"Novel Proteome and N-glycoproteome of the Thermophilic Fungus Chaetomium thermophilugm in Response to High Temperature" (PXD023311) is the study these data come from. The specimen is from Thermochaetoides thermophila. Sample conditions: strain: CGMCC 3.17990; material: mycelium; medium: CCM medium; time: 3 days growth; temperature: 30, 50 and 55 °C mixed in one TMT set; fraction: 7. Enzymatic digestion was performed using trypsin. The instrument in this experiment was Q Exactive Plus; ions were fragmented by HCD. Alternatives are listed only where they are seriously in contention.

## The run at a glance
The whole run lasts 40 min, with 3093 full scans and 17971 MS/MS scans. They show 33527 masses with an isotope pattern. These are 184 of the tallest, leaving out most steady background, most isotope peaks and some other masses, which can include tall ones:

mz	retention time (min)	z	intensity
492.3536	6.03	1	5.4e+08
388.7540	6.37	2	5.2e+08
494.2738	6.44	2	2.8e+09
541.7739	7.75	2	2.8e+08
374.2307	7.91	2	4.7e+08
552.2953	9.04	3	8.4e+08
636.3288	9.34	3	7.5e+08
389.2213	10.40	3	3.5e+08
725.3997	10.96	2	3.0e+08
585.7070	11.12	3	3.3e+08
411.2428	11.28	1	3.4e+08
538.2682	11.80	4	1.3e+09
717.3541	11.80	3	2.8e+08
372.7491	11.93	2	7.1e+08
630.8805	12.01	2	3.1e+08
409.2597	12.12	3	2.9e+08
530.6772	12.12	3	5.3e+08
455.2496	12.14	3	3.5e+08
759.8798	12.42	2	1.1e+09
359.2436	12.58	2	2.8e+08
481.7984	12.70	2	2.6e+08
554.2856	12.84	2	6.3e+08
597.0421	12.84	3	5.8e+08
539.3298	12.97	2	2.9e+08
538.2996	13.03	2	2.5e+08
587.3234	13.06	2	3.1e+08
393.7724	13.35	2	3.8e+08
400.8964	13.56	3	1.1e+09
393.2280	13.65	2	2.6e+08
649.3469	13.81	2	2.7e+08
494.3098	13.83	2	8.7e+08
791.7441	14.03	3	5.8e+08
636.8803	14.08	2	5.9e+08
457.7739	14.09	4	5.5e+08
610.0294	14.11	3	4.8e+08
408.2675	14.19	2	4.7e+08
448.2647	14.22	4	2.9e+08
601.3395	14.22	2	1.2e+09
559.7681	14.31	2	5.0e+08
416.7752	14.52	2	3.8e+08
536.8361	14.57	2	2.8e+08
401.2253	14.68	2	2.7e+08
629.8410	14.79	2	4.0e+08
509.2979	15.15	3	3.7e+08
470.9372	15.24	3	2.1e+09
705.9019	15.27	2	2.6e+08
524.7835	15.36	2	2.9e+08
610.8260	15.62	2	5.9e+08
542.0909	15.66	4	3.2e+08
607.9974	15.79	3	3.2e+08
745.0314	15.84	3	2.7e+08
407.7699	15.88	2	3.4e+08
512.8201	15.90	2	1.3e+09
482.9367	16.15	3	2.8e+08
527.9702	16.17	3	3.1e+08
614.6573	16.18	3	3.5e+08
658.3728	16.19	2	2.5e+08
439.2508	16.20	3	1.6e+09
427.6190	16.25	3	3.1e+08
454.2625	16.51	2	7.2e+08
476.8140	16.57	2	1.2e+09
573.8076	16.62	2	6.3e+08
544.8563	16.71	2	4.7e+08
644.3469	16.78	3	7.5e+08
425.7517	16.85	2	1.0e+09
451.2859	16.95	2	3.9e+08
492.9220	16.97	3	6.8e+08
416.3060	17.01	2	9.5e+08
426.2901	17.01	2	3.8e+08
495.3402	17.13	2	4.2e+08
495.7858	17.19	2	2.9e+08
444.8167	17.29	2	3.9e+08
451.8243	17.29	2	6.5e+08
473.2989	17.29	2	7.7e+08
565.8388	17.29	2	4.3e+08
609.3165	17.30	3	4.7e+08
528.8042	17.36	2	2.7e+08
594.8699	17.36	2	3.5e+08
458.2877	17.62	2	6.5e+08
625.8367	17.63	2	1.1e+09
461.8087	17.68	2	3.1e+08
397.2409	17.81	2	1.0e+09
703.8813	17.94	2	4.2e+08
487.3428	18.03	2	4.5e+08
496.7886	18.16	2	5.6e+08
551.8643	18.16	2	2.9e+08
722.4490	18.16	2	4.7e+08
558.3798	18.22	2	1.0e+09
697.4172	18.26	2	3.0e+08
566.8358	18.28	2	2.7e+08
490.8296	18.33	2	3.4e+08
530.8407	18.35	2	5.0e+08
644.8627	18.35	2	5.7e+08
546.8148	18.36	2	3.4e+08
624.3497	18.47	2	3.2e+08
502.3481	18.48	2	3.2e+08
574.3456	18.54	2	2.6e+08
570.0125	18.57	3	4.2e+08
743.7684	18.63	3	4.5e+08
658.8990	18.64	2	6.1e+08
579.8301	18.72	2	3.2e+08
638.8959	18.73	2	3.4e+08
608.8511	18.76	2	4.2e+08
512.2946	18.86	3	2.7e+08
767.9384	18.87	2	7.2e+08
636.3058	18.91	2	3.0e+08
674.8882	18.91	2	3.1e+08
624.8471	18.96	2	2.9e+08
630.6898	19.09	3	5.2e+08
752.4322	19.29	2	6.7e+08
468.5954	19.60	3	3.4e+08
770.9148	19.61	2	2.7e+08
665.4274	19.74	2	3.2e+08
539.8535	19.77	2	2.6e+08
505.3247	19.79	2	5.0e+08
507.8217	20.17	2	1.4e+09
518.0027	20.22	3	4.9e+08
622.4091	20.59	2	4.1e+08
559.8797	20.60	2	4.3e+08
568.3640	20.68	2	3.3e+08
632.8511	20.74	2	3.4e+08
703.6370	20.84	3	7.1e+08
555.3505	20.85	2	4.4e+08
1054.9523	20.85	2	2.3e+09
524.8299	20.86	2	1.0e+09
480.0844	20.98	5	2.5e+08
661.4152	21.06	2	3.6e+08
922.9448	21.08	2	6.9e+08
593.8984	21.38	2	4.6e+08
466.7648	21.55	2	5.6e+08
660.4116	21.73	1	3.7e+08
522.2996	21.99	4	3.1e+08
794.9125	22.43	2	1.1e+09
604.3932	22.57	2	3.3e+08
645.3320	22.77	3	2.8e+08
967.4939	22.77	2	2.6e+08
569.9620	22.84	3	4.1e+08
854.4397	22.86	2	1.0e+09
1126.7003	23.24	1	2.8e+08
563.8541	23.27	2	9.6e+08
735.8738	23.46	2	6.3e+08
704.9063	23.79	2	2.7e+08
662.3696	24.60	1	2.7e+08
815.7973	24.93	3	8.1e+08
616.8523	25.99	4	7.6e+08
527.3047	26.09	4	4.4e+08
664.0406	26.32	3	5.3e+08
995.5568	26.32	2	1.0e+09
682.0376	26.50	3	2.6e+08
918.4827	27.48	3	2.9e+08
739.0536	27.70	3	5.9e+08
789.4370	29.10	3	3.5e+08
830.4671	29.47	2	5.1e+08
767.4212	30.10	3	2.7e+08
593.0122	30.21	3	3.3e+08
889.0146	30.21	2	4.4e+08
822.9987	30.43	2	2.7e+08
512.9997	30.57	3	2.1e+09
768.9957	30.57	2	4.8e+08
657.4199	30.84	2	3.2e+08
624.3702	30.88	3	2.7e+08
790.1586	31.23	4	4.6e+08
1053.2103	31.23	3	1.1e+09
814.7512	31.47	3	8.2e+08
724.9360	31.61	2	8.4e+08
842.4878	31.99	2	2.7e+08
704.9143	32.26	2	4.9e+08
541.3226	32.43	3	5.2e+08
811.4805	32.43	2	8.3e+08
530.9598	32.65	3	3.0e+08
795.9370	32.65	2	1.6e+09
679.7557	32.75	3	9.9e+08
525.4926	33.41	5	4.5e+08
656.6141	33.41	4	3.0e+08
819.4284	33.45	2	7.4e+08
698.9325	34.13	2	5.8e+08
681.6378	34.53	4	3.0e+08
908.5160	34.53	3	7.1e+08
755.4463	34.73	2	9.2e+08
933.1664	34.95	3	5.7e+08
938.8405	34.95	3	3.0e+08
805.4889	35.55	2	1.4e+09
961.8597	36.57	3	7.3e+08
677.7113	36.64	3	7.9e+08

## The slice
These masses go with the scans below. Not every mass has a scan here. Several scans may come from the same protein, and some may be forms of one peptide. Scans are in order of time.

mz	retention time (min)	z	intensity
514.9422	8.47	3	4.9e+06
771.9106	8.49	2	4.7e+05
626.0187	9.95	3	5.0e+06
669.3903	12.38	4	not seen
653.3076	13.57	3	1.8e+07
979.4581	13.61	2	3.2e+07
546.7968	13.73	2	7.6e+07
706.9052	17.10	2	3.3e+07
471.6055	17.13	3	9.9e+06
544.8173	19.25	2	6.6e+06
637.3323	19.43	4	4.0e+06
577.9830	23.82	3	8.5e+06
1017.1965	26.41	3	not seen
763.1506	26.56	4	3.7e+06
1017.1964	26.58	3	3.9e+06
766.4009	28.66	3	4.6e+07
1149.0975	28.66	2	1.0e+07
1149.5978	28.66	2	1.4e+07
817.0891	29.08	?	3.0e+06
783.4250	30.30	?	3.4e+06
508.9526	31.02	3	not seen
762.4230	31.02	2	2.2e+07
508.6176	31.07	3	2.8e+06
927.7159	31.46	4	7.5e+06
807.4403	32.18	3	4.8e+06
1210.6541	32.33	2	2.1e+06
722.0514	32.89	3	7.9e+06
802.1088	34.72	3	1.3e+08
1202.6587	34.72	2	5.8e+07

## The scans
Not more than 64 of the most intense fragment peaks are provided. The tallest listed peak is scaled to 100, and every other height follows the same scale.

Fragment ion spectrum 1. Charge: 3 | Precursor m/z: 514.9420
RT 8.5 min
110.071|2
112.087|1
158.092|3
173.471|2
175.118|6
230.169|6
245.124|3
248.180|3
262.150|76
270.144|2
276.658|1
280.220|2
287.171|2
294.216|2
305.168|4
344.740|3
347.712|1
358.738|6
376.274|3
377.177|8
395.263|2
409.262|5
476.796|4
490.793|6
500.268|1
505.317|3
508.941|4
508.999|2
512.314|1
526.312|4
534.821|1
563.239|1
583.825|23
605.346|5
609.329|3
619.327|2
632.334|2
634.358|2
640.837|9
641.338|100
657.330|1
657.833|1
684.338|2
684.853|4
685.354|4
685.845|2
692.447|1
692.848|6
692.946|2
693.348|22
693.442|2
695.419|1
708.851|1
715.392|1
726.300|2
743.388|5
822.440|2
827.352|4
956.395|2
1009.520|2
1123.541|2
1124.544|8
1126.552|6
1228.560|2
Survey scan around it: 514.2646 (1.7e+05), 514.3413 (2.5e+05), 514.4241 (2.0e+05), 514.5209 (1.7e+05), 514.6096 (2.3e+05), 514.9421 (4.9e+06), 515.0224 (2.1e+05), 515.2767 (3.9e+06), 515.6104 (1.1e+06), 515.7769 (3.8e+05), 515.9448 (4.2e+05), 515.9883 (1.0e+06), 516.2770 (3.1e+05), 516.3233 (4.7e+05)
Matched peaks: 175.118: y1, 262.150: y2, 377.177: y3, 563.239: y5, 726.300: y6, 827.352: y7, 956.395: y8, 294.216: b1++, 358.738: b2++, 409.262: b3++, 490.793: b4++, 526.312: b5++, 583.825: b6++, 641.338: b7++, 684.853: b8++, 158.092: y1-NH3, 245.124: y2-NH3, 632.334: b7-H2O++, 508.941: prec-H2O+++, 112.087: R-NH3 immonium, 230.169: intact tag, 685.354: b8++ isotope
Assignment: (tmt)-K(tmt)ETYADDSR 0.99
Source protein: tRNA nucleotidyltransferase-like protein (CTHT_0033980, G0S630, Chaetomium thermophilum)

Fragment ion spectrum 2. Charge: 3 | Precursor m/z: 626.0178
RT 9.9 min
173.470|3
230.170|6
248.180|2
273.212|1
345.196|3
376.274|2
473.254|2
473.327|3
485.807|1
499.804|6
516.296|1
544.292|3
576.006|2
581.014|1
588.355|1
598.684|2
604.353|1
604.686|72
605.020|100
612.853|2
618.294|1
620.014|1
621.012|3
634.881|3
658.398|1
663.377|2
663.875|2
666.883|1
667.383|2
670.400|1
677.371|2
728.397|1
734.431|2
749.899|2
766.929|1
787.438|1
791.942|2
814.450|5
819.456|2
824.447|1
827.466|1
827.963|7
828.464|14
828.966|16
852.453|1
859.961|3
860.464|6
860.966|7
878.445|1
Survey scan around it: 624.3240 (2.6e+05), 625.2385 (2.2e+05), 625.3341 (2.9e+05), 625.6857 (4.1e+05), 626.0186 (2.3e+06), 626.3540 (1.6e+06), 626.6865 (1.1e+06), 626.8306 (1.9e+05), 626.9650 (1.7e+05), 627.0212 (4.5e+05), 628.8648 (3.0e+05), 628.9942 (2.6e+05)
Matched peaks: 376.274: y1, 878.445: y5, 666.883: y7++, 345.196: b1, 473.254: b2, 544.292: b3, 499.804: b5++, 612.853: b7++, 677.371: b8++, 588.355: y3-CH4SO, 814.450: y5-CH4SO, 634.881: y7-CH4SO++, 516.296: a3, 604.686: prec-CH4SO+++, 620.014: prec-H2O+++, 230.170: intact tag, 605.020: prec-CH4SO+++ isotope, 667.383: y7++ isotope
Assignment: (tmt)-DQAPK(tmt)PEEM(ox)K(tmt) 0.90
Source protein: PWWP domain-containing protein (CTHT_0009460, G0S0B8, Chaetomium thermophilum)

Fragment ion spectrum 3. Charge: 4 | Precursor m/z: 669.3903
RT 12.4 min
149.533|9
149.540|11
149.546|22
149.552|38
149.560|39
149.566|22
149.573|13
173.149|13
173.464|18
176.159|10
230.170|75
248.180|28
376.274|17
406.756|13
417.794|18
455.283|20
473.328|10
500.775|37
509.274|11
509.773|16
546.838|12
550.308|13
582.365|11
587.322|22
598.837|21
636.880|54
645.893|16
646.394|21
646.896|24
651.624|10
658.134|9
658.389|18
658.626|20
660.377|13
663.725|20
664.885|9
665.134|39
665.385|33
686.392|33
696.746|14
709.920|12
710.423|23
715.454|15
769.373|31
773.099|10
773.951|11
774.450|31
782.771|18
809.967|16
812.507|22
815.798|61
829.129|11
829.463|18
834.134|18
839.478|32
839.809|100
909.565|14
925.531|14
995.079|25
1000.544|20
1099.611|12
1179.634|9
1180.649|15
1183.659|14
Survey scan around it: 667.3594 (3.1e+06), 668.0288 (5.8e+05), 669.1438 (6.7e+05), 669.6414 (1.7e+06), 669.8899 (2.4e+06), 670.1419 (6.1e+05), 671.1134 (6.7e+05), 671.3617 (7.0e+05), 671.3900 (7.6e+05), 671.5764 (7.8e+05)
Matched peaks: 376.274: y1, 417.794: y3++, 546.838: y5++, 995.079: y10++, 663.725: y10+++, 696.746: y11+++, 782.771: y13+++, 587.322: b3, 686.392: b4, 664.885: prec-H2O++++, 665.134: prec-NH3++++, 230.170: intact tag, 665.385: prec-NH3++++ isotope
Assignment: (tmt)-VEEVPQQK(tmt)E(cam)EETK(tmt)K(tmt) 0.30; else other 0.70
Source protein: Nascent polypeptide-associated complex subunit alpha (CTHT_0014480, G0S1Q9, Chaetomium thermophilum), if the peptide is right

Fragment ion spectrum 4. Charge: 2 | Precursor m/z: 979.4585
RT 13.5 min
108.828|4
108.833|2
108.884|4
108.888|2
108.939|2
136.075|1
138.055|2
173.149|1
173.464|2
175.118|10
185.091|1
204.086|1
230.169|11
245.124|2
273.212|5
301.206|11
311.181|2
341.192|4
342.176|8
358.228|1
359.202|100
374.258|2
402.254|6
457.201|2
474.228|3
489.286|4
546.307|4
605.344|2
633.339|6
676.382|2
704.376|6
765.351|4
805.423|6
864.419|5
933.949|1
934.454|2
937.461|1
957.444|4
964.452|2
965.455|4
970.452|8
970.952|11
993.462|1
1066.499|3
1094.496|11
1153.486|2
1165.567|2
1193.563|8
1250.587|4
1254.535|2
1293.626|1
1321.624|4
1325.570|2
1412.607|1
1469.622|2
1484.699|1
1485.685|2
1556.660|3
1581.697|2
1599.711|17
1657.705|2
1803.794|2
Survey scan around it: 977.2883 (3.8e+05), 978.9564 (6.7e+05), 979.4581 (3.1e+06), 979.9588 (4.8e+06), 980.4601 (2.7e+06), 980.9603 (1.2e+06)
Matched peaks: 175.118: y1, 359.202: y3, 474.228: y4, 765.351: y7, 864.419: y8, 993.462: y9, 1153.486: y10, 1254.535: y11, 1325.570: y12, 1412.607: y13, 1469.622: y14, 1556.660: y15, 1657.705: y16, 301.206: b1, 402.254: b2, 489.286: b3, 546.307: b4, 633.339: b5, 704.376: b6, 805.423: b7, 965.455: b8, 1094.496: b9, 1193.563: b10, 1250.587: b11, 1321.624: b12, 1599.711: b14, 245.124: y2-NH3, 341.192: y3-H2O, 342.176: y3-NH3, 457.201: y4-NH3, 1581.697: b14-H2O, 273.212: a1, 374.258: a2, 605.344: a5, 676.382: a6, 937.461: a8, 1066.499: a9, 1165.567: a10, 1293.626: a12, 970.452: prec-H2O++, 970.952: prec-NH3++, 185.091: internal-PS, 136.075: Y immonium, 230.169: intact tag
Assignment: (tmt)-ATSGSATC(cam)EVGAYDPSR 0.99
Source protein: Peptidase A1 domain-containing protein (CTHT_0021410, G0S3I8, Chaetomium thermophilum)

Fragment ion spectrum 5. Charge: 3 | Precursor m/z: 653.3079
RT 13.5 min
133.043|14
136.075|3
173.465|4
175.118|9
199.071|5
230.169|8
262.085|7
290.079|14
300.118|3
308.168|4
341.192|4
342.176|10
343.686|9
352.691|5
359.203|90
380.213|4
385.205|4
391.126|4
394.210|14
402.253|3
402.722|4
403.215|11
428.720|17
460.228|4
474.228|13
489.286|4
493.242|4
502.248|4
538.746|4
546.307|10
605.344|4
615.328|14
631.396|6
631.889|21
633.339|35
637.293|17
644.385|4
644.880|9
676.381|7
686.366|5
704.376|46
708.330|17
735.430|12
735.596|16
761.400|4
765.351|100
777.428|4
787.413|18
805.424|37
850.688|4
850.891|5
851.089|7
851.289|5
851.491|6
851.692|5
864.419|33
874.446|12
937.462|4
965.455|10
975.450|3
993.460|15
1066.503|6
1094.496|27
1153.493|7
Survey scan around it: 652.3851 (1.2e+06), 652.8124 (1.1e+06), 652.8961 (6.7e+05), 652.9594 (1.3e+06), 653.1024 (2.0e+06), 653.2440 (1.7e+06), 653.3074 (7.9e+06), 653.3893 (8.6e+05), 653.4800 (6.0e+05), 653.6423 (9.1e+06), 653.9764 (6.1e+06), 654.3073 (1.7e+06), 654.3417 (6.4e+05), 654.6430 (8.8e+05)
The same neutral mass as scan 4, in a different charge state and at about the same time. Shared peaks include scan 4's b9, y1, y3, y4, y7, y8, y9 and y10.
Matched peaks: 175.118: y1, 359.203: y3, 474.228: y4, 637.293: y5, 708.330: y6, 765.351: y7, 864.419: y8, 993.460: y9, 1153.493: y10, 402.253: b2, 489.286: b3, 546.307: b4, 633.339: b5, 704.376: b6, 805.424: b7, 965.455: b8, 1094.496: b9, 341.192: y3-H2O, 342.176: y3-NH3, 975.450: y9-H2O, 615.328: b5-H2O, 686.366: b6-H2O, 787.413: b7-H2O, 605.344: a5, 676.381: a6, 777.428: a7, 937.462: a8, 1066.503: a9, 262.085: internal-TC(cam), 290.079: internal-C(cam)E, 300.118: internal-DPS, 391.126: internal-TC(cam)E, 133.043: C(cam) immonium, 136.075: Y immonium, 230.169: intact tag
Assignment: (tmt)-ATSGSATC(cam)EVGAYDPSR 0.99
Source protein: Peptidase A1 domain-containing protein (CTHT_0021410, G0S3I8, Chaetomium thermophilum)

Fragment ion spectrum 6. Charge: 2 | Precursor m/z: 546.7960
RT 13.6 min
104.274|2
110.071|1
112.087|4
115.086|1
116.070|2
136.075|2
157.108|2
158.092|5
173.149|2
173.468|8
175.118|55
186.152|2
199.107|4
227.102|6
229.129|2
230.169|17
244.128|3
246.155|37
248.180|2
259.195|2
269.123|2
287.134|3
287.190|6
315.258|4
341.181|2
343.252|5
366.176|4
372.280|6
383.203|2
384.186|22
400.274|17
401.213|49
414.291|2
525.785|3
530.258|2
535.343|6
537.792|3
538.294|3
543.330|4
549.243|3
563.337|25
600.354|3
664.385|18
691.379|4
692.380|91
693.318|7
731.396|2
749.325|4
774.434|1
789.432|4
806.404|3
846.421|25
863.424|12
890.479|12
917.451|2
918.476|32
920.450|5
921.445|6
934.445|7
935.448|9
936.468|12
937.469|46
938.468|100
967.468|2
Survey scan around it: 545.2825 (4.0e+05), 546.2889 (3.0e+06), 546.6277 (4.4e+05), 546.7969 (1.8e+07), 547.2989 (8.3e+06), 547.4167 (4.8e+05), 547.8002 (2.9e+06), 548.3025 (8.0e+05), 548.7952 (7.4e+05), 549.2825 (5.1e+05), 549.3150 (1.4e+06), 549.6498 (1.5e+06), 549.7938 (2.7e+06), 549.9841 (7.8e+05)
Matched peaks: 175.118: y1, 401.213: y3, 530.258: y4, 693.318: y5, 806.404: y6, 287.190: b1, 400.274: b2, 563.337: b3, 692.380: b4, 789.432: b5, 918.476: b6, 157.108: y1-H2O, 158.092: y1-NH3, 287.134: y2-NH3, 383.203: y3-H2O, 384.186: y3-NH3, 259.195: a1, 372.280: a2, 535.343: a3, 664.385: a4, 890.479: a6, 537.792: prec-H2O++, 199.107: internal-EP-CO, 227.102: internal-EP, 112.087: R-NH3 immonium, 136.075: Y immonium, 230.169: intact tag, 538.294: prec-H2O++ isotope
Assignment: (tmt)-GLYEPER 0.99
Source protein: Peptidase A1 domain-containing protein (CTHT_0021410, G0S3I8, Chaetomium thermophilum)
Further peaks fit a co-eluting peptide: (tmt)-IAEGMDAR/2 at m/z 546.29, with 246.155: y2, 414.291: b2, 543.330: b3, 549.243: y5, 600.354: b4, 731.396: b5, 749.325: y7, 846.421: b6, 917.451: b7

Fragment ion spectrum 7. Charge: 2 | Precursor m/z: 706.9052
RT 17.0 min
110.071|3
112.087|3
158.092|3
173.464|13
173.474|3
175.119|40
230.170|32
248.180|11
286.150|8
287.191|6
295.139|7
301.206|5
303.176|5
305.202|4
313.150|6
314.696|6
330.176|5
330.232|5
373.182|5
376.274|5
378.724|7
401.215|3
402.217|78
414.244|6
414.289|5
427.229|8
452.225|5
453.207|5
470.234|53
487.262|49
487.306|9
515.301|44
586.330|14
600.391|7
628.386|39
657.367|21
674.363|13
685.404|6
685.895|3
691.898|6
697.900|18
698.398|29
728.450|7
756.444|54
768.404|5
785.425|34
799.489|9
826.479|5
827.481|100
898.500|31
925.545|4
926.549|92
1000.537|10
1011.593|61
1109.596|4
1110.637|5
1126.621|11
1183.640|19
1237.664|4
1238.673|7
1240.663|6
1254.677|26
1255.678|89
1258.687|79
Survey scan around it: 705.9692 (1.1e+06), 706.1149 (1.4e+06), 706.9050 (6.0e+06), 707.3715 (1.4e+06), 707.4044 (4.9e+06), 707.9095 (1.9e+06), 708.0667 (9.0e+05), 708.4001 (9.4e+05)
Matched peaks: 175.119: y1, 303.176: y2, 487.262: y4, 586.330: y5, 657.367: y6, 785.425: y7, 898.500: y8, 1011.593: y9, 1126.621: y10, 287.191: b1, 402.217: b2, 515.301: b3, 628.386: b4, 756.444: b5, 827.481: b6, 926.549: b7, 1110.637: b9, 158.092: y1-NH3, 286.150: y2-NH3, 373.182: y3-NH3, 470.234: y4-NH3, 768.404: y7-NH3, 1109.596: y10-NH3, 487.306: a3, 600.391: a4, 728.450: a5, 799.489: a6, 697.900: prec-H2O++, 698.398: prec-NH3++, 295.139: internal-PSQ-H2O, 313.150: internal-PSQ, 112.087: R-NH3 immonium, 230.170: intact tag
Assignment: (tmt)-GDIIQAVPSQR 0.99
Source protein: Anthranilate synthase component I-like protein (CTHT_0045450, G0S9D5, Chaetomium thermophilum)

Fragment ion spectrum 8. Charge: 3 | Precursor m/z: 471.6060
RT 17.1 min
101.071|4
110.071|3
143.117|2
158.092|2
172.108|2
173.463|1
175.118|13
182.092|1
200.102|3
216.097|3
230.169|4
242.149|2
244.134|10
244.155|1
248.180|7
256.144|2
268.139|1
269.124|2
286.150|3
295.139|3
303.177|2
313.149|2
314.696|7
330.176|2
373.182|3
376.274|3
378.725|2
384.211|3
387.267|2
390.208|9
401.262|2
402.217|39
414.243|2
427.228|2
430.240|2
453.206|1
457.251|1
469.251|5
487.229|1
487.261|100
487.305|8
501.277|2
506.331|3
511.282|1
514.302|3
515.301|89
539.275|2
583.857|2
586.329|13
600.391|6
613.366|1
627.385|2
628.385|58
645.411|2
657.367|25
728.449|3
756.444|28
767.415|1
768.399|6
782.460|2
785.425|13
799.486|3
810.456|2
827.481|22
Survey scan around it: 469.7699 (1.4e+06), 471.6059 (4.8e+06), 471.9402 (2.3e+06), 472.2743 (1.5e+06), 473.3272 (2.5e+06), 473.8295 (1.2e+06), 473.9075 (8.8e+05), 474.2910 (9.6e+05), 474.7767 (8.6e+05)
Same neutral mass as scan 7, at another charge and at about the same time. The peaks in common include scan 7's b5, b6, y1, y2, y4, y5, y6 and y7.
Matched peaks: 175.118: y1, 303.177: y2, 390.208: y3, 487.261: y4, 244.134: y4++, 586.329: y5, 657.367: y6, 785.425: y7, 402.217: b2, 515.301: b3, 628.385: b4, 756.444: b5, 827.481: b6, 158.092: y1-NH3, 286.150: y2-NH3, 373.182: y3-NH3, 469.251: y4-H2O, 767.415: y7-H2O, 768.399: y7-NH3, 384.211: b2-H2O, 810.456: b6-NH3, 487.305: a3, 600.391: a4, 728.449: a5, 799.486: a6, 172.108: internal-QA-CO, 200.102: internal-QA, 216.097: internal-SQ, 242.149: internal-IQ, 295.139: internal-PSQ-H2O, 313.149: internal-PSQ, 101.071: Q immonium, 230.169: intact tag
Assignment: (tmt)-GDIIQAVPSQR 0.99
Source protein: Anthranilate synthase component I-like protein (CTHT_0045450, G0S9D5, Chaetomium thermophilum)

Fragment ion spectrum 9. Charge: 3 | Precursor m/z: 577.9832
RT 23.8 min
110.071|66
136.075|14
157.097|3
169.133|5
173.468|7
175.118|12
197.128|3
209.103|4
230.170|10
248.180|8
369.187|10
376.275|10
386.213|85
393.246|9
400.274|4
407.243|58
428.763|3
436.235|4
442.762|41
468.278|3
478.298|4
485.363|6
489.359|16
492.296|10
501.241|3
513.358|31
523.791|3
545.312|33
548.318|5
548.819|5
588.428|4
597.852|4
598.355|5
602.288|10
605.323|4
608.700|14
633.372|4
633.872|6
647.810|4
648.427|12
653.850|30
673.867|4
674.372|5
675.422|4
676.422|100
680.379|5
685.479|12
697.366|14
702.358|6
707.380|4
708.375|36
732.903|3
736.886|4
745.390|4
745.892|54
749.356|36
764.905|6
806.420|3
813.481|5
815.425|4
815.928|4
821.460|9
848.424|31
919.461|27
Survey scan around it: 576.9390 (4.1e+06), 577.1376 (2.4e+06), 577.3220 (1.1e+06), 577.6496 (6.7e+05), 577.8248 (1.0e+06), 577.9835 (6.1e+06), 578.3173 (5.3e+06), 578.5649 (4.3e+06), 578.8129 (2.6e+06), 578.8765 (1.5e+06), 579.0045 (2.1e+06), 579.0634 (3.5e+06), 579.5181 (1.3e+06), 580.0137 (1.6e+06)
Matched peaks: 175.118: y1, 386.213: y3, 501.241: y4, 602.288: y5, 749.356: y6, 848.424: y7, 919.461: y8, 400.274: b2, 513.358: b3, 676.422: b4, 813.481: b5, 407.243: b5++, 442.762: b6++, 492.296: b7++, 673.867: b10++, 369.187: y3-NH3, 485.363: a3, 648.427: a4, 209.103: internal-HA, 110.071: H immonium, 136.075: Y immonium, 230.170: intact tag, 674.372: b10++ isotope
Assignment: (tmt)-LGLYHAVFTDPNR 0.99
Source protein: tRNA nucleotidyltransferase-like protein (CTHT_0033980, G0S630, Chaetomium thermophilum)

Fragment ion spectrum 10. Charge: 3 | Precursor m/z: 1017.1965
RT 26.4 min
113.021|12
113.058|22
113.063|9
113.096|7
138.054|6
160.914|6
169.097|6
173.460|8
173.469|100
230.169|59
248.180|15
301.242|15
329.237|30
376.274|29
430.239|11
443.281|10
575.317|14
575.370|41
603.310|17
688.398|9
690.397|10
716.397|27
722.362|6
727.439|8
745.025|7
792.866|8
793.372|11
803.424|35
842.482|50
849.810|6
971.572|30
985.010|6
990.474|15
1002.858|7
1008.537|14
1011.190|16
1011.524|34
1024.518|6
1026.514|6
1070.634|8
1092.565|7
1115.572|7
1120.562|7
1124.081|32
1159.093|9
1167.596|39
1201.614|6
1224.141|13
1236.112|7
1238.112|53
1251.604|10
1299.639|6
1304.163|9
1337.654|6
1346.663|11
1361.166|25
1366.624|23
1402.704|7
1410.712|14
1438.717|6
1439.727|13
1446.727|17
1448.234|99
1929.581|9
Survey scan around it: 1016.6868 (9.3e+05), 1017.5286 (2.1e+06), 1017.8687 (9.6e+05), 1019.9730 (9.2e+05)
Matched peaks: 376.274: y1, 575.370: y3, 690.397: y4, 971.572: y7, 1070.634: y8, 727.439: y11++, 842.482: y13++, 1167.596: y19++, 1224.141: y20++, 1304.163: y21++, 1361.166: y22++, 329.237: b1, 443.281: b2, 603.310: b3, 716.397: b4, 803.424: b5, 1120.562: b8, 1251.604: b9, 1366.624: b10, 990.474: b15++, 1238.112: b20++, 1337.654: b22++, 1115.572: y18-NH3++, 1159.093: y19-NH3++, 301.242: a1, 575.317: a3, 688.398: a4, 1092.565: a8, 1011.190: prec-H2O+++, 1011.524: prec-NH3+++, 169.097: internal-PA, 230.169: intact tag
Assignment: (tmt)-VNC(cam)ISPGYMDTELNRVPALDAQK(tmt) 0.99
Source protein: Uncharacterized protein (CTHT_0044120, G0S908, Chaetomium thermophilum)

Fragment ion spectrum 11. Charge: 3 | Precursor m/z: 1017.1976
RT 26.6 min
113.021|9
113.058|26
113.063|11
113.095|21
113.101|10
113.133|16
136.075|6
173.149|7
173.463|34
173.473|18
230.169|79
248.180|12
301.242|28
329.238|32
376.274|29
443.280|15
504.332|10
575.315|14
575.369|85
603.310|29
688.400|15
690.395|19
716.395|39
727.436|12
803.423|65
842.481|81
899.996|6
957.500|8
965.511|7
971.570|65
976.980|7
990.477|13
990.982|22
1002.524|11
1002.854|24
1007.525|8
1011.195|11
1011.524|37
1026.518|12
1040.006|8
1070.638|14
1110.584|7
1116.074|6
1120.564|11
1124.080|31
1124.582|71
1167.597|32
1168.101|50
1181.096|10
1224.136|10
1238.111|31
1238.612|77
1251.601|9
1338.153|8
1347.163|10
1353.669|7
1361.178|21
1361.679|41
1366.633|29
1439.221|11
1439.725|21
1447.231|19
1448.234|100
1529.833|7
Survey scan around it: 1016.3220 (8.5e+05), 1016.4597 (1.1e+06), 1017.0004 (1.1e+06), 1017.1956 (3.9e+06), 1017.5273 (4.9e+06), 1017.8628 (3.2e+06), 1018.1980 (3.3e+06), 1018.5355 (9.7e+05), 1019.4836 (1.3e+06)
The same precursor as scan 10 and at about the same time. Recurring here: that scan's y4, y7, y8, y11++, y13++, y19++, y20++ and y22++.
Matched peaks: 376.274: y1, 504.332: y2, 575.369: y3, 690.395: y4, 971.570: y7, 1070.638: y8, 727.436: y11++, 842.481: y13++, 899.996: y14++, 965.511: y15++, 1167.597: y19++, 1224.136: y20++, 1361.178: y22++, 329.238: b1, 443.280: b2, 603.310: b3, 716.395: b4, 803.423: b5, 957.500: b7, 1120.564: b8, 1251.601: b9, 1366.633: b10, 990.477: b15++, 1040.006: b16++, 1238.111: b20++, 301.242: a1, 575.315: a3, 688.400: a4, 1011.195: prec-H2O+++, 1011.524: prec-NH3+++, 136.075: Y immonium, 230.169: intact tag, 990.982: b15++ isotope, 1168.101: y19++ isotope, 1238.612: b20++ isotope, 1361.679: y22++ isotope
Assignment: (tmt)-VNC(cam)ISPGYMDTELNRVPALDAQK(tmt) 0.99
Source protein: Uncharacterized protein (CTHT_0044120, G0S908, Chaetomium thermophilum)

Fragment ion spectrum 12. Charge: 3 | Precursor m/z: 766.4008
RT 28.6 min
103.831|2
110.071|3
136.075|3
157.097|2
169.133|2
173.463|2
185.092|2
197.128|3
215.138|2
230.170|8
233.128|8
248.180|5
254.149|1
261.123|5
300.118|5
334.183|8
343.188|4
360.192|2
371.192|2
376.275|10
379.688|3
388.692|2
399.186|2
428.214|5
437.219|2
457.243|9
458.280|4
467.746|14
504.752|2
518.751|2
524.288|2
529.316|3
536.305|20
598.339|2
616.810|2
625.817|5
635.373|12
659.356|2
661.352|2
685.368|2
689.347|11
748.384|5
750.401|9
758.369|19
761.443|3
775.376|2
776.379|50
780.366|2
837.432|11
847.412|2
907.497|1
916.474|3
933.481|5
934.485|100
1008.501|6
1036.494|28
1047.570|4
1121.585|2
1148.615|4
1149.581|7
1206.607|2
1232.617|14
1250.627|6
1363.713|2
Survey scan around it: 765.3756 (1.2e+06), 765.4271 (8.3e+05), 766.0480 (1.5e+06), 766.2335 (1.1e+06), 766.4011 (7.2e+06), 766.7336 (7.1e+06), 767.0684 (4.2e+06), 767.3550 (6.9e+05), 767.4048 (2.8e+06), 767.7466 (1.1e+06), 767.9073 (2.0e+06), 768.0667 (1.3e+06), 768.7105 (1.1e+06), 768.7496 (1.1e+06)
Matched peaks: 376.275: y1, 536.305: y2, 635.373: y3, 750.401: y4, 837.432: y5, 934.485: y6, 467.746: y6++, 1047.570: y7, 524.288: y7++, 1148.615: y8, 458.280: b2, 529.316: b3, 689.347: b4, 776.379: b5, 1036.494: b7, 1149.581: b8, 1250.627: b9, 1363.713: b10, 916.474: y6-H2O, 758.369: b5-H2O, 1232.617: b9-H2O, 661.352: a4, 748.384: a5, 1008.501: a7, 1121.585: a8, 157.097: internal-SP-CO, 185.092: internal-SP, 197.128: internal-LT-H2O, 215.138: internal-LT, 233.128: internal-PY-CO, 261.123: internal-PY, 300.118: internal-PSD, 399.186: internal-PSDV, 136.075: Y immonium, 230.170: intact tag
Assignment: (tmt)-LDAC(cam)SPYLTLPSDVC(cam)K(tmt) 0.99
Source protein: Peptidase A1 domain-containing protein (CTHT_0021410, G0S3I8, Chaetomium thermophilum)

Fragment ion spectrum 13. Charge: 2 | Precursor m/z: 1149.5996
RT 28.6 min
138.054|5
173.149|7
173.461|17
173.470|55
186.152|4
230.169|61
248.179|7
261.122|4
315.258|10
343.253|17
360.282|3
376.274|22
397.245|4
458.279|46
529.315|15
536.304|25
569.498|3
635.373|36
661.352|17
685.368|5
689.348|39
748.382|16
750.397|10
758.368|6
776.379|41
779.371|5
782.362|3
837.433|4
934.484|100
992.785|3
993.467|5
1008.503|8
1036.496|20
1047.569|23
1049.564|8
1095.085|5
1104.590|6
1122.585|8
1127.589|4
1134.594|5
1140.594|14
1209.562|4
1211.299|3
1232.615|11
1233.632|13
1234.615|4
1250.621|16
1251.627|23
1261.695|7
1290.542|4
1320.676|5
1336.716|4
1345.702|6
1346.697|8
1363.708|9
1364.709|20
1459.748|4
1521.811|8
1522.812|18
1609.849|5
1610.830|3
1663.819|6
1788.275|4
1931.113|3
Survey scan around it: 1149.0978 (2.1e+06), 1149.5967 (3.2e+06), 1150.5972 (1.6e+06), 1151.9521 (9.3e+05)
Matched peaks: 376.274: y1, 536.304: y2, 635.373: y3, 750.397: y4, 837.433: y5, 934.484: y6, 1047.569: y7, 1261.695: y9, 1521.811: y11, 343.253: b1, 458.279: b2, 529.315: b3, 689.348: b4, 776.379: b5, 1036.496: b7, 1250.621: b9, 1363.708: b10, 758.368: b5-H2O, 1232.615: b9-H2O, 1345.702: b10-H2O, 315.258: a1, 661.352: a4, 748.382: a5, 1008.503: a7, 261.122: internal-PY, 230.169: intact tag, 1251.627: b9 isotope, 1346.697: b10-H2O isotope, 1364.709: b10 isotope, 1522.812: y11 isotope
Assignment: (tmt)-LDAC(cam)SPYLTLPSDVC(cam)K(tmt) isolated at M+1 0.99
Source protein: Peptidase A1 domain-containing protein (CTHT_0021410, G0S3I8, Chaetomium thermophilum)

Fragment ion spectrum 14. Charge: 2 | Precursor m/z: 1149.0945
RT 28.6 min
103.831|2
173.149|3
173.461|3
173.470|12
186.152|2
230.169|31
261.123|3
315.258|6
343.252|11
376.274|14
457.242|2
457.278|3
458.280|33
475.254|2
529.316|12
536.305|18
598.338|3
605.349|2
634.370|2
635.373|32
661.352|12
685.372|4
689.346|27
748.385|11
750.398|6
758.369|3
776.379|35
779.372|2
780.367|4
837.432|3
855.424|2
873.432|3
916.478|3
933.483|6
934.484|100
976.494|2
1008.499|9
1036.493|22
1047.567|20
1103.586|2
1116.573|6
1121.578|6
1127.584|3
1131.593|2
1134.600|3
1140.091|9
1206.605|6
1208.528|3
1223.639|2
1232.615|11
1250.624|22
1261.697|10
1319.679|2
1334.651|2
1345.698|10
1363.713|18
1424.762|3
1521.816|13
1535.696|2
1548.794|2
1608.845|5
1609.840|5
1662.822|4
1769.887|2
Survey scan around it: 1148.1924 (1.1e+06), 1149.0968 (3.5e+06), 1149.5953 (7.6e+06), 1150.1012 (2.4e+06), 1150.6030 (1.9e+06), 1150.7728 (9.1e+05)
Same neutral mass as scan 12, at another charge and at about the same time. Recurring here: scan 12's b10, y1, y2, y3, y4, y5, y6 and y7.
Matched peaks: 376.274: y1, 536.305: y2, 635.373: y3, 750.398: y4, 837.432: y5, 934.484: y6, 1047.567: y7, 1261.697: y9, 1424.762: y10, 1521.816: y11, 1608.845: y12, 343.252: b1, 458.280: b2, 529.316: b3, 689.346: b4, 776.379: b5, 873.432: b6, 1036.493: b7, 1250.624: b9, 1363.713: b10, 1662.822: b13, 916.478: y6-H2O, 758.369: b5-H2O, 855.424: b6-H2O, 1232.615: b9-H2O, 1345.698: b10-H2O, 315.258: a1, 661.352: a4, 748.385: a5, 1008.499: a7, 1140.091: prec-H2O++, 261.123: internal-PY, 475.254: internal-PYLT, 230.169: intact tag, 1609.840: y12 isotope
Assignment: (tmt)-LDAC(cam)SPYLTLPSDVC(cam)K(tmt) 0.99
Source protein: Peptidase A1 domain-containing protein (CTHT_0021410, G0S3I8, Chaetomium thermophilum)

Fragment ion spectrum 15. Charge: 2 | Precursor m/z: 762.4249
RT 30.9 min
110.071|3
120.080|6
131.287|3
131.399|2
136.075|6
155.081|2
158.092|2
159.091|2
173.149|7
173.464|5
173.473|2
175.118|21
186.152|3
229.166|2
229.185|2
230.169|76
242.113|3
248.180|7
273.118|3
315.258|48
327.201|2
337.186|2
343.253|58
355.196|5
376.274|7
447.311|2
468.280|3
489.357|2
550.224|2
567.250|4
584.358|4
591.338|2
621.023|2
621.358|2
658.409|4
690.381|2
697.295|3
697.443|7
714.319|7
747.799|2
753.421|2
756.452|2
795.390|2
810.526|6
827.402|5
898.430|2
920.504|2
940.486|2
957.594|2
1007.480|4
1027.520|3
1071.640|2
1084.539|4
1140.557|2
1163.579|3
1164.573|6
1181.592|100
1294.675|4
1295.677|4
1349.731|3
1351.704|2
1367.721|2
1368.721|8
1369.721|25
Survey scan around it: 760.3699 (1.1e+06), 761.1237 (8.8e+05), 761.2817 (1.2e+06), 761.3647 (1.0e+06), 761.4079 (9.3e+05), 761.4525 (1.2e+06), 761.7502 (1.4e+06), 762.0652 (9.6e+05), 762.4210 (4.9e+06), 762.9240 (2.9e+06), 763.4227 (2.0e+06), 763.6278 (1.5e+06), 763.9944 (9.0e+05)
Matched peaks: 175.118: y1, 567.250: y5, 714.319: y6, 827.402: y7, 940.486: y8, 1027.520: y9, 1084.539: y10, 1181.592: y11, 343.253: b1, 584.358: b4, 697.443: b5, 810.526: b6, 957.594: b7, 1071.640: b9, 1349.731: b11, 158.092: y1-NH3, 273.118: y2-NH3, 550.224: y5-NH3, 697.295: y6-NH3, 1163.579: y11-H2O, 1164.573: y11-NH3, 315.258: a1, 753.421: prec-H2O++, 155.081: internal-PG, 242.113: internal-PGS, 355.196: internal-PGSL, 468.280: internal-PGSLI, 120.080: F immonium, 136.075: Y immonium, 230.169: intact tag
Assignment: (tmt)-IPGSLIFGGYDR 0.99
Source protein: Peptidase A1 domain-containing protein (CTHT_0021410, G0S3I8, Chaetomium thermophilum)

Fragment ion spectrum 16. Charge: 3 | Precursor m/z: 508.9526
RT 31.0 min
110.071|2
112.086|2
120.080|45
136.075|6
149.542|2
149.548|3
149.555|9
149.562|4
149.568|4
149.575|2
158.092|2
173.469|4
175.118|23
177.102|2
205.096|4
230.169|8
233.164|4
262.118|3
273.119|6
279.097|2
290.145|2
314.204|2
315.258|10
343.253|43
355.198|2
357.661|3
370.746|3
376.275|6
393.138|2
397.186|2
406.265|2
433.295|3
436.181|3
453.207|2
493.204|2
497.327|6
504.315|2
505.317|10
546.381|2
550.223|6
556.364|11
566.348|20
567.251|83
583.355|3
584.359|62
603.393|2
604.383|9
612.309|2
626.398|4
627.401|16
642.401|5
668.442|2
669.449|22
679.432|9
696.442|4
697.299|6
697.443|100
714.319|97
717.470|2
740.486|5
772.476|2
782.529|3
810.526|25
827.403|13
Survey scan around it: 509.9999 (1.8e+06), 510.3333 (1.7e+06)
Matched peaks: 175.118: y1, 290.145: y2, 453.207: y3, 567.251: y5, 714.319: y6, 357.661: y6++, 827.403: y7, 343.253: b1, 497.327: b3, 584.359: b4, 697.443: b5, 810.526: b6, 158.092: y1-NH3, 273.119: y2-NH3, 436.181: y3-NH3, 493.204: y4-NH3, 550.223: y5-NH3, 697.299: y6-NH3, 566.348: b4-H2O, 679.432: b5-H2O, 315.258: a1, 556.364: a4, 669.449: a5, 782.529: a6, 177.102: internal-FG-CO, 205.096: internal-FG, 262.118: internal-FGG, 279.097: internal-YD, 314.204: internal-SLI, 355.198: internal-PGSL, 393.138: internal-GGYD, 112.086: R-NH3 immonium, 120.080: F immonium, 136.075: Y immonium, 230.169: intact tag
Assignment: (tmt)-IPGSLIFGGYDR isolated at M+1 0.99
Source protein: Peptidase A1 domain-containing protein (CTHT_0021410, G0S3I8, Chaetomium thermophilum)

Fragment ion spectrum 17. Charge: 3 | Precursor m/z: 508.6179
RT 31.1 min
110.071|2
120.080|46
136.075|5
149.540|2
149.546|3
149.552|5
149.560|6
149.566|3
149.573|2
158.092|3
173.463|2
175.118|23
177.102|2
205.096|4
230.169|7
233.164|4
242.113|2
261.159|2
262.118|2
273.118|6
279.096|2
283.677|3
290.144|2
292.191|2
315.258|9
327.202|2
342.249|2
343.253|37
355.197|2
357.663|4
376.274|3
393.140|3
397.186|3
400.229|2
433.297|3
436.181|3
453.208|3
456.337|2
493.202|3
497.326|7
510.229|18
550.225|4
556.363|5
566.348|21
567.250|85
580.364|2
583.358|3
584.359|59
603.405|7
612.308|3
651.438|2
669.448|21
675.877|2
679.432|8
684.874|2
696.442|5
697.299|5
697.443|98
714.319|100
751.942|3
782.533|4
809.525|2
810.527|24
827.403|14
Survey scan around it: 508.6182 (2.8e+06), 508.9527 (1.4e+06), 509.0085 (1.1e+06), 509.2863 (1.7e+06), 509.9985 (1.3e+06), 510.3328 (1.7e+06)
The same neutral mass as scan 15, at another charge and at about the same time. Recurring here: scan 15's b1, b4, b5, b6, y1, y5, y6 and y7.
Matched peaks: 175.118: y1, 290.144: y2, 453.208: y3, 510.229: y4, 567.250: y5, 714.319: y6, 357.663: y6++, 827.403: y7, 343.253: b1, 497.326: b3, 584.359: b4, 697.443: b5, 810.527: b6, 158.092: y1-NH3, 273.118: y2-NH3, 436.181: y3-NH3, 493.202: y4-NH3, 550.225: y5-NH3, 697.299: y6-NH3, 566.348: b4-H2O, 679.432: b5-H2O, 315.258: a1, 556.363: a4, 669.448: a5, 782.533: a6, 177.102: internal-FG-CO, 205.096: internal-FG, 233.164: internal-IF-CO, 242.113: internal-PGS, 261.159: internal-IF, 262.118: internal-FGG, 279.096: internal-YD, 355.197: internal-PGSL, 393.140: internal-GGYD, 120.080: F immonium, 136.075: Y immonium, 230.169: intact tag
Assignment: (tmt)-IPGSLIFGGYDR 0.99
Source protein: Peptidase A1 domain-containing protein (CTHT_0021410, G0S3I8, Chaetomium thermophilum)

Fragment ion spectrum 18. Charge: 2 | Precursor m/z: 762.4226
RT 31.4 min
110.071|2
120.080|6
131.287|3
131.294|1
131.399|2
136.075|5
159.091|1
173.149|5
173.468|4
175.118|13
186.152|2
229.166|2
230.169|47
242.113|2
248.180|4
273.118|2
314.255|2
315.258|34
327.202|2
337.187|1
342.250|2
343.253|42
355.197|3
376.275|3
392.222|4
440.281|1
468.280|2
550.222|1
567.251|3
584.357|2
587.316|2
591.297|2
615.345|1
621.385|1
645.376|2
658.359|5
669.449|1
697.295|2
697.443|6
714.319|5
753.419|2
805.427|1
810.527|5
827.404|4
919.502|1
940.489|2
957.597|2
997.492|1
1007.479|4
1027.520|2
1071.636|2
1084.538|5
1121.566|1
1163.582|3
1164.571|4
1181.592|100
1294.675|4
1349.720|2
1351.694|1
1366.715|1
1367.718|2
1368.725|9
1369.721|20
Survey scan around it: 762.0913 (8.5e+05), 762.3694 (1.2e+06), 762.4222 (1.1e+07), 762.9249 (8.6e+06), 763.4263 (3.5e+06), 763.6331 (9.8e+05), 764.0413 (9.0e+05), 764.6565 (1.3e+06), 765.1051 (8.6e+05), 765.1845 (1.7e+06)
Same neutral mass as scan 17, at another charge and at about the same time. The peaks in common include scan 17's b1, b4, b5, b6, y1, y5, y6 and y7.
Matched peaks: 175.118: y1, 567.251: y5, 714.319: y6, 827.404: y7, 940.489: y8, 1027.520: y9, 1084.538: y10, 1181.592: y11, 591.297: y11++, 343.253: b1, 584.357: b4, 697.443: b5, 810.527: b6, 957.597: b7, 1071.636: b9, 1349.720: b11, 273.118: y2-NH3, 550.222: y5-NH3, 697.295: y6-NH3, 1163.582: y11-H2O, 1164.571: y11-NH3, 315.258: a1, 669.449: a5, 753.419: prec-H2O++, 242.113: internal-PGS, 355.197: internal-PGSL, 468.280: internal-PGSLI, 615.345: internal-PGSLIF, 120.080: F immonium, 136.075: Y immonium, 230.169: intact tag
Assignment: (tmt)-IPGSLIFGGYDR 0.99
Source protein: Peptidase A1 domain-containing protein (CTHT_0021410, G0S3I8, Chaetomium thermophilum)

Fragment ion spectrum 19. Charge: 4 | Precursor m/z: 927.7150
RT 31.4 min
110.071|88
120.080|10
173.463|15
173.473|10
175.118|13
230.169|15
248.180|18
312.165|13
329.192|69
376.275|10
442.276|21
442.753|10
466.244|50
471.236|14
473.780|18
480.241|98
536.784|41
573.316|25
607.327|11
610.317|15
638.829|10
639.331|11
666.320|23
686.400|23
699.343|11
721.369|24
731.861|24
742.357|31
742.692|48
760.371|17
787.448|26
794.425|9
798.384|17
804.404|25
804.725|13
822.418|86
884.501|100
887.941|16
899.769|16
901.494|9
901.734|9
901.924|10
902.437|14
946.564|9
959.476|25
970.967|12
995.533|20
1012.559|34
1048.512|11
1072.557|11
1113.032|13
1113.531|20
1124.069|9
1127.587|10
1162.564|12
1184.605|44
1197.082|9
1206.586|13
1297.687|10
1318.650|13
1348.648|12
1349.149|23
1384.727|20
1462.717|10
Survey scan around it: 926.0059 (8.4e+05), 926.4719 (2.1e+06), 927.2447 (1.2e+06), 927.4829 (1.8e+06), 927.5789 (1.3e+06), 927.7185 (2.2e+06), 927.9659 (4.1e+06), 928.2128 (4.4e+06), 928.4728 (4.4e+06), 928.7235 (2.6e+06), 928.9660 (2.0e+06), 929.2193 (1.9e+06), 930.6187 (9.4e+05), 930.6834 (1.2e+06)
Matched peaks: 175.118: y1, 329.192: y3, 442.276: y4, 573.316: y5, 686.400: y6, 787.448: y7, 884.501: y8, 442.753: y8++, 1012.559: y9, 1127.587: y10, 1184.605: y11, 1297.687: y12, 1384.727: y13, 1318.650: y25++, 607.327: b3, 721.369: b4, 822.418: b5, 959.476: b6, 480.241: b6++, 1072.557: b7, 536.784: b7++, 610.317: b8++, 638.829: b9++, 1462.717: b11, 731.861: b11++, 760.371: b12++, 666.320: b16+++, 1048.512: b17++, 699.343: b17+++, 1113.032: b18++, 742.357: b18+++, 1162.564: b19++, 1348.648: b23++, 312.165: y3-NH3, 995.533: y9-NH3, 471.236: b6-H2O++, 1197.082: b20-H2O++, 794.425: a5, 110.071: H immonium, 120.080: F immonium, 230.169: intact tag, 639.331: b9++ isotope, 742.692: b18+++ isotope, 1113.531: b18++ isotope, 1349.149: b23++ isotope
Assignment: (tmt)-FTENTHIFGADGPWHGVEVSIGDQPTLMIPGR 0.99
Source protein: Peptidase A1 domain-containing protein (CTHT_0021410, G0S3I8, Chaetomium thermophilum)

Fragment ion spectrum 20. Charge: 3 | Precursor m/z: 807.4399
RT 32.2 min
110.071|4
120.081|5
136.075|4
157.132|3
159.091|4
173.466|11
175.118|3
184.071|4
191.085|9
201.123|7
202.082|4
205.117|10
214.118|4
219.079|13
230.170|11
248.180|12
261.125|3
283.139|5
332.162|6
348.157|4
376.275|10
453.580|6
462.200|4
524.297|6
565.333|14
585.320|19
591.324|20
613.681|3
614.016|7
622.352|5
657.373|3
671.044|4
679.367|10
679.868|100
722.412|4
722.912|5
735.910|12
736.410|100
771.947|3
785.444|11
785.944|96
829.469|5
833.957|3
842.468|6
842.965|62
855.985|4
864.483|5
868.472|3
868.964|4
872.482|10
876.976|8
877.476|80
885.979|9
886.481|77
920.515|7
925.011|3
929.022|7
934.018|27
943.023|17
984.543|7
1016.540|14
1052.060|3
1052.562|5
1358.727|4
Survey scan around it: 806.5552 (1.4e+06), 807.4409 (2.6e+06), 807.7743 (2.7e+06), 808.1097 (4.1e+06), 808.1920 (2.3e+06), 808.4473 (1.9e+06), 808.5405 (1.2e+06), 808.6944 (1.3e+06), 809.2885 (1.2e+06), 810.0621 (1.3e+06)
Matched peaks: 205.117: y2, 565.333: b6++, 622.352: b7++, 1358.727: b8, 679.868: b8++, 736.410: b9++, 785.944: b10++, 842.965: b11++, 886.481: b12++, 943.023: b13++, 1016.540: b14++, 1052.060: b15++, 833.957: b11-H2O++, 877.476: b12-H2O++, 934.018: b13-H2O++, 184.071: internal-NS-H2O, 191.085: internal-M(ox)A-CO, 201.123: internal-SI, 202.082: internal-NS, 214.118: internal-VN, 219.079: internal-M(ox)A, 261.125: internal-IM(ox), 332.162: internal-IM(ox)A, 348.157: internal-SIM(ox), 462.200: internal-NSIM(ox), 230.170: intact tag, 1052.562: b15++ isotope
Assignment: (tmt)-ALK(tmt)ENDNDIVNSIM(ox)ALSV 0.99
Source protein: Nascent polypeptide-associated complex subunit alpha (CTHT_0014480, G0S1Q9, Chaetomium thermophilum)

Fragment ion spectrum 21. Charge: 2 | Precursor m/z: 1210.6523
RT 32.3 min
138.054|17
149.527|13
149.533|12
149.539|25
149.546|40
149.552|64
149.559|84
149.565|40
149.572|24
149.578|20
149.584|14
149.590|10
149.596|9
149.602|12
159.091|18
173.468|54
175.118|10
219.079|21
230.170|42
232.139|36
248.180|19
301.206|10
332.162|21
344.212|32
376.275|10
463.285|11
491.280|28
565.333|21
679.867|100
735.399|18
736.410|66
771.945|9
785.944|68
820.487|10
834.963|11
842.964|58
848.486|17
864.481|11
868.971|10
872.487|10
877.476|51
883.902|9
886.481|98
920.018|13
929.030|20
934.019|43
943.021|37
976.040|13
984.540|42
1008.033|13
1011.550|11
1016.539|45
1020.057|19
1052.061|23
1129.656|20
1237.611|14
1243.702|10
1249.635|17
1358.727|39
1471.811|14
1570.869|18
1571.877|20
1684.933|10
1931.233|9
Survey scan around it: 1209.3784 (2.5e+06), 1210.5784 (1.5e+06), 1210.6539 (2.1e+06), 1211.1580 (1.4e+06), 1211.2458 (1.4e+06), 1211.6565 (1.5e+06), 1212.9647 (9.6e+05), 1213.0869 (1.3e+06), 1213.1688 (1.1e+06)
The same neutral mass as scan 20, in a different charge state and at about the same time. Shared peaks include that scan's b8, b9++, b10++, b11++, b12++, b13++, b14++ and b15++.
Matched peaks: 301.206: b1, 1129.656: b6, 1243.702: b7, 1358.727: b8, 1471.811: b9, 736.410: b9++, 1570.869: b10, 785.944: b10++, 1684.933: b11, 842.964: b11++, 886.481: b12++, 943.021: b13++, 1016.539: b14++, 1052.061: b15++, 877.476: b12-H2O++, 934.019: b13-H2O++, 1008.033: b14-NH3++, 332.162: internal-IM(ox)A, 230.170: intact tag, 1571.877: b10 isotope
Assignment: (tmt)-ALK(tmt)ENDNDIVNSIM(ox)ALSV 0.99
Source protein: Nascent polypeptide-associated complex subunit alpha (CTHT_0014480, G0S1Q9, Chaetomium thermophilum)

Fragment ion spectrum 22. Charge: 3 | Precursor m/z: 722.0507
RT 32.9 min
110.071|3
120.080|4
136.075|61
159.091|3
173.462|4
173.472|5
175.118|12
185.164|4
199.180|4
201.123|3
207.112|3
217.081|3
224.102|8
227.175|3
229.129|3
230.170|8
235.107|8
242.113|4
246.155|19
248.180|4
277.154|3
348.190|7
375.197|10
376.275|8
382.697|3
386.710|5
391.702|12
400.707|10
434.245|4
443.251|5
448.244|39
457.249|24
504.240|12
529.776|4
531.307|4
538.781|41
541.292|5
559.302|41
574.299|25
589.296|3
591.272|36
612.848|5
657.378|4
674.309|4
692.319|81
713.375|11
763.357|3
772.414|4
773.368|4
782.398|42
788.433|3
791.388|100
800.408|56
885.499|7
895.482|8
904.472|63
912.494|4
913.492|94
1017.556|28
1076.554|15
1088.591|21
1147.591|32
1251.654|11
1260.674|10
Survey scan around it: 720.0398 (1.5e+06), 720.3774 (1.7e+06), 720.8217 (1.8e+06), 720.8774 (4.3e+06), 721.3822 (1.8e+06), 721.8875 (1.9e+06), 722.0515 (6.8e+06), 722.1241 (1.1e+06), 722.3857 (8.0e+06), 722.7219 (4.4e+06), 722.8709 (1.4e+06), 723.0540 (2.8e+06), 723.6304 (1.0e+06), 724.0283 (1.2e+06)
Matched peaks: 175.118: y1, 246.155: y2, 375.197: y3, 504.240: y4, 591.272: y5, 692.319: y6, 791.388: y7, 904.472: y8, 1017.556: y9, 1088.591: y10, 1251.654: y11, 559.302: b3, 713.375: b5, 800.408: b6, 913.492: b7, 1076.554: b8, 1147.591: b9, 1260.674: b10, 229.129: y2-NH3, 674.309: y6-H2O, 541.292: b3-H2O, 782.398: b6-H2O, 895.482: b7-H2O, 531.307: a3, 772.414: a6, 885.499: a7, 199.180: internal-LL-CO, 201.123: internal-SI, 207.112: internal-YA-CO, 217.081: internal-SE, 224.102: internal-PGS-H2O, 227.175: internal-LL, 235.107: internal-YA, 242.113: internal-PGS, 277.154: internal-IY, 348.190: internal-IYA, 589.296: internal-PGSIYA, 136.075: Y immonium, 230.170: intact tag
Assignment: (tmt)-NNTPGSIYALLVTSEEAR 0.99
Source protein: tRNA nucleotidyltransferase-like protein (CTHT_0033980, G0S630, Chaetomium thermophilum)

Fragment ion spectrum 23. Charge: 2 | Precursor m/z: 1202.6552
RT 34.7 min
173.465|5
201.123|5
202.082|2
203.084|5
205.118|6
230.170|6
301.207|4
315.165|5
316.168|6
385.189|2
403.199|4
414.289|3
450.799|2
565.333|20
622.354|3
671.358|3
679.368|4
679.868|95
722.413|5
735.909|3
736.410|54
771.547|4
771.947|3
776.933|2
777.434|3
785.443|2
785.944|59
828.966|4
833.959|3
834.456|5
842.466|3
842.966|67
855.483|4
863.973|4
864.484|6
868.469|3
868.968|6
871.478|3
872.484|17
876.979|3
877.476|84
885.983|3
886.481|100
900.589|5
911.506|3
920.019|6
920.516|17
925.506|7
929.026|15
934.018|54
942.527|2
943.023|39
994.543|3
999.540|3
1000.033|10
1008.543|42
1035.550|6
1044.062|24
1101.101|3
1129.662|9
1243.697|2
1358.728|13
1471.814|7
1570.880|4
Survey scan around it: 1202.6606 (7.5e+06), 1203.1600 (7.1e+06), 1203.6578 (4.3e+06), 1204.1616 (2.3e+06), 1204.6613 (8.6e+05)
Compared with scan 21, the neutral mass is about 15.99 Da lighter. Shared peaks include that scan's b8, b9, b9++, b10, b10++, b11++, b12++ and b13++. Shifted by that mass, divided by the ion's charge: that scan's b14++ to 1008.543, b15++ to 1044.062.
Matched peaks: 205.118: y2, 301.207: b1, 414.289: b2, 771.547: b3, 900.589: b4, 1129.662: b6, 1243.697: b7, 1358.728: b8, 1471.814: b9, 736.410: b9++, 1570.880: b10, 785.944: b10++, 842.966: b11++, 886.481: b12++, 943.023: b13++, 1008.543: b14++, 1044.062: b15++, 776.933: b10-H2O++, 777.434: b10-NH3++, 833.959: b11-H2O++, 834.456: b11-NH3++, 877.476: b12-H2O++, 934.018: b13-H2O++, 999.540: b14-H2O++, 1000.033: b14-NH3++, 1035.550: b15-NH3++, 201.123: internal-SI, 202.082: internal-NS, 203.084: internal-MA, 315.165: internal-NSI, 316.168: internal-IMA, 403.199: internal-SIMA, 230.170: intact tag
Assignment: (tmt)-ALK(tmt)ENDNDIVNSIMALSV 0.99
Source protein: Nascent polypeptide-associated complex subunit alpha (CTHT_0014480, G0S1Q9, Chaetomium thermophilum)

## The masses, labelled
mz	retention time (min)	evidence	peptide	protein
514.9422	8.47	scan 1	(tmt)-K(tmt)ETYADDSR	tRNA nucleotidyltransferase-like protein (G0S630)
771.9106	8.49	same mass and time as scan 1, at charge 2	(tmt)-K(tmt)ETYADDSR	tRNA nucleotidyltransferase-like protein (G0S630)
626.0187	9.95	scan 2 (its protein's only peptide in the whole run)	(tmt)-DQAPK(tmt)PEEM(ox)K(tmt)	PWWP domain-containing protein (G0S0B8) (rests on one peptide)
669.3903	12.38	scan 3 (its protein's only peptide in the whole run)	(tmt)-VEEVPQQK(tmt)E(cam)EETK(tmt)K(tmt) (only a guess)	Nascent polypeptide-associated complex subunit alpha (G0S1Q9), if the peptide is right (rests on one peptide)
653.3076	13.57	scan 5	(tmt)-ATSGSATC(cam)EVGAYDPSR	Peptidase A1 domain-containing protein (G0S3I8)
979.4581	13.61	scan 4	(tmt)-ATSGSATC(cam)EVGAYDPSR	Peptidase A1 domain-containing protein (G0S3I8)
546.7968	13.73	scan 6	(tmt)-GLYEPER	Peptidase A1 domain-containing protein (G0S3I8)
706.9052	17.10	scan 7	(tmt)-GDIIQAVPSQR	Anthranilate synthase component I-like protein (G0S9D5)
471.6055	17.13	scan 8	(tmt)-GDIIQAVPSQR	Anthranilate synthase component I-like protein (G0S9D5)
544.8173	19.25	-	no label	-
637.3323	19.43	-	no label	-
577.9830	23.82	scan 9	(tmt)-LGLYHAVFTDPNR	tRNA nucleotidyltransferase-like protein (G0S630)
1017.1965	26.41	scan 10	(tmt)-VNC(cam)ISPGYMDTELNRVPALDAQK(tmt)	Uncharacterized protein (G0S908)
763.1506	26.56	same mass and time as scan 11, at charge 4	(tmt)-VNC(cam)ISPGYMDTELNRVPALDAQK(tmt)	Uncharacterized protein (G0S908)
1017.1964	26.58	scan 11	(tmt)-VNC(cam)ISPGYMDTELNRVPALDAQK(tmt)	Uncharacterized protein (G0S908)
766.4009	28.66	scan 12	(tmt)-LDAC(cam)SPYLTLPSDVC(cam)K(tmt)	Peptidase A1 domain-containing protein (G0S3I8)
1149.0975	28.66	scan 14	(tmt)-LDAC(cam)SPYLTLPSDVC(cam)K(tmt)	Peptidase A1 domain-containing protein (G0S3I8)
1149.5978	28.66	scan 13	(tmt)-LDAC(cam)SPYLTLPSDVC(cam)K(tmt) isolated at M+1	Peptidase A1 domain-containing protein (G0S3I8)
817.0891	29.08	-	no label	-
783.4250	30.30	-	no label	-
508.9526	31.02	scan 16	(tmt)-IPGSLIFGGYDR isolated at M+1	Peptidase A1 domain-containing protein (G0S3I8)
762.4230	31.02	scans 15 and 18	(tmt)-IPGSLIFGGYDR	Peptidase A1 domain-containing protein (G0S3I8)
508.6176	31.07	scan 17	(tmt)-IPGSLIFGGYDR	Peptidase A1 domain-containing protein (G0S3I8)
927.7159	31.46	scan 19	(tmt)-FTENTHIFGADGPWHGVEVSIGDQPTLMIPGR	Peptidase A1 domain-containing protein (G0S3I8)
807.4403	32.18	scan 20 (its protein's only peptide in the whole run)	(tmt)-ALK(tmt)ENDNDIVNSIM(ox)ALSV	Nascent polypeptide-associated complex subunit alpha (G0S1Q9) (rests on one peptide)
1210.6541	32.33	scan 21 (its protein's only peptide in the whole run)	(tmt)-ALK(tmt)ENDNDIVNSIM(ox)ALSV	Nascent polypeptide-associated complex subunit alpha (G0S1Q9) (rests on one peptide)
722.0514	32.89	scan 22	(tmt)-NNTPGSIYALLVTSEEAR	tRNA nucleotidyltransferase-like protein (G0S630)
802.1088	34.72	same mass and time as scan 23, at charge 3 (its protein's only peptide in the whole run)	(tmt)-ALK(tmt)ENDNDIVNSIMALSV	Nascent polypeptide-associated complex subunit alpha (G0S1Q9) (rests on one peptide)
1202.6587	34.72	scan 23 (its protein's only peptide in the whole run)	(tmt)-ALK(tmt)ENDNDIVNSIMALSV	Nascent polypeptide-associated complex subunit alpha (G0S1Q9) (rests on one peptide)

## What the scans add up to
- Scans 1, 9 and 22: 3 peptides of tRNA nucleotidyltransferase-like protein (CTHT_0033980, G0S630, Chaetomium thermophilum). These scans cover residues 154-162, 289-301 and 325-342 of its 552 residues.
- Scans 4, 5, 6, 12, 13, 14, 15, 16, 17, 18 and 19: 5 peptides of Peptidase A1 domain-containing protein (CTHT_0021410, G0S3I8, Chaetomium thermophilum). These scans cover residues 28-59, 73-89, 217-228, 286-301 and 469-475 of its 529 residues.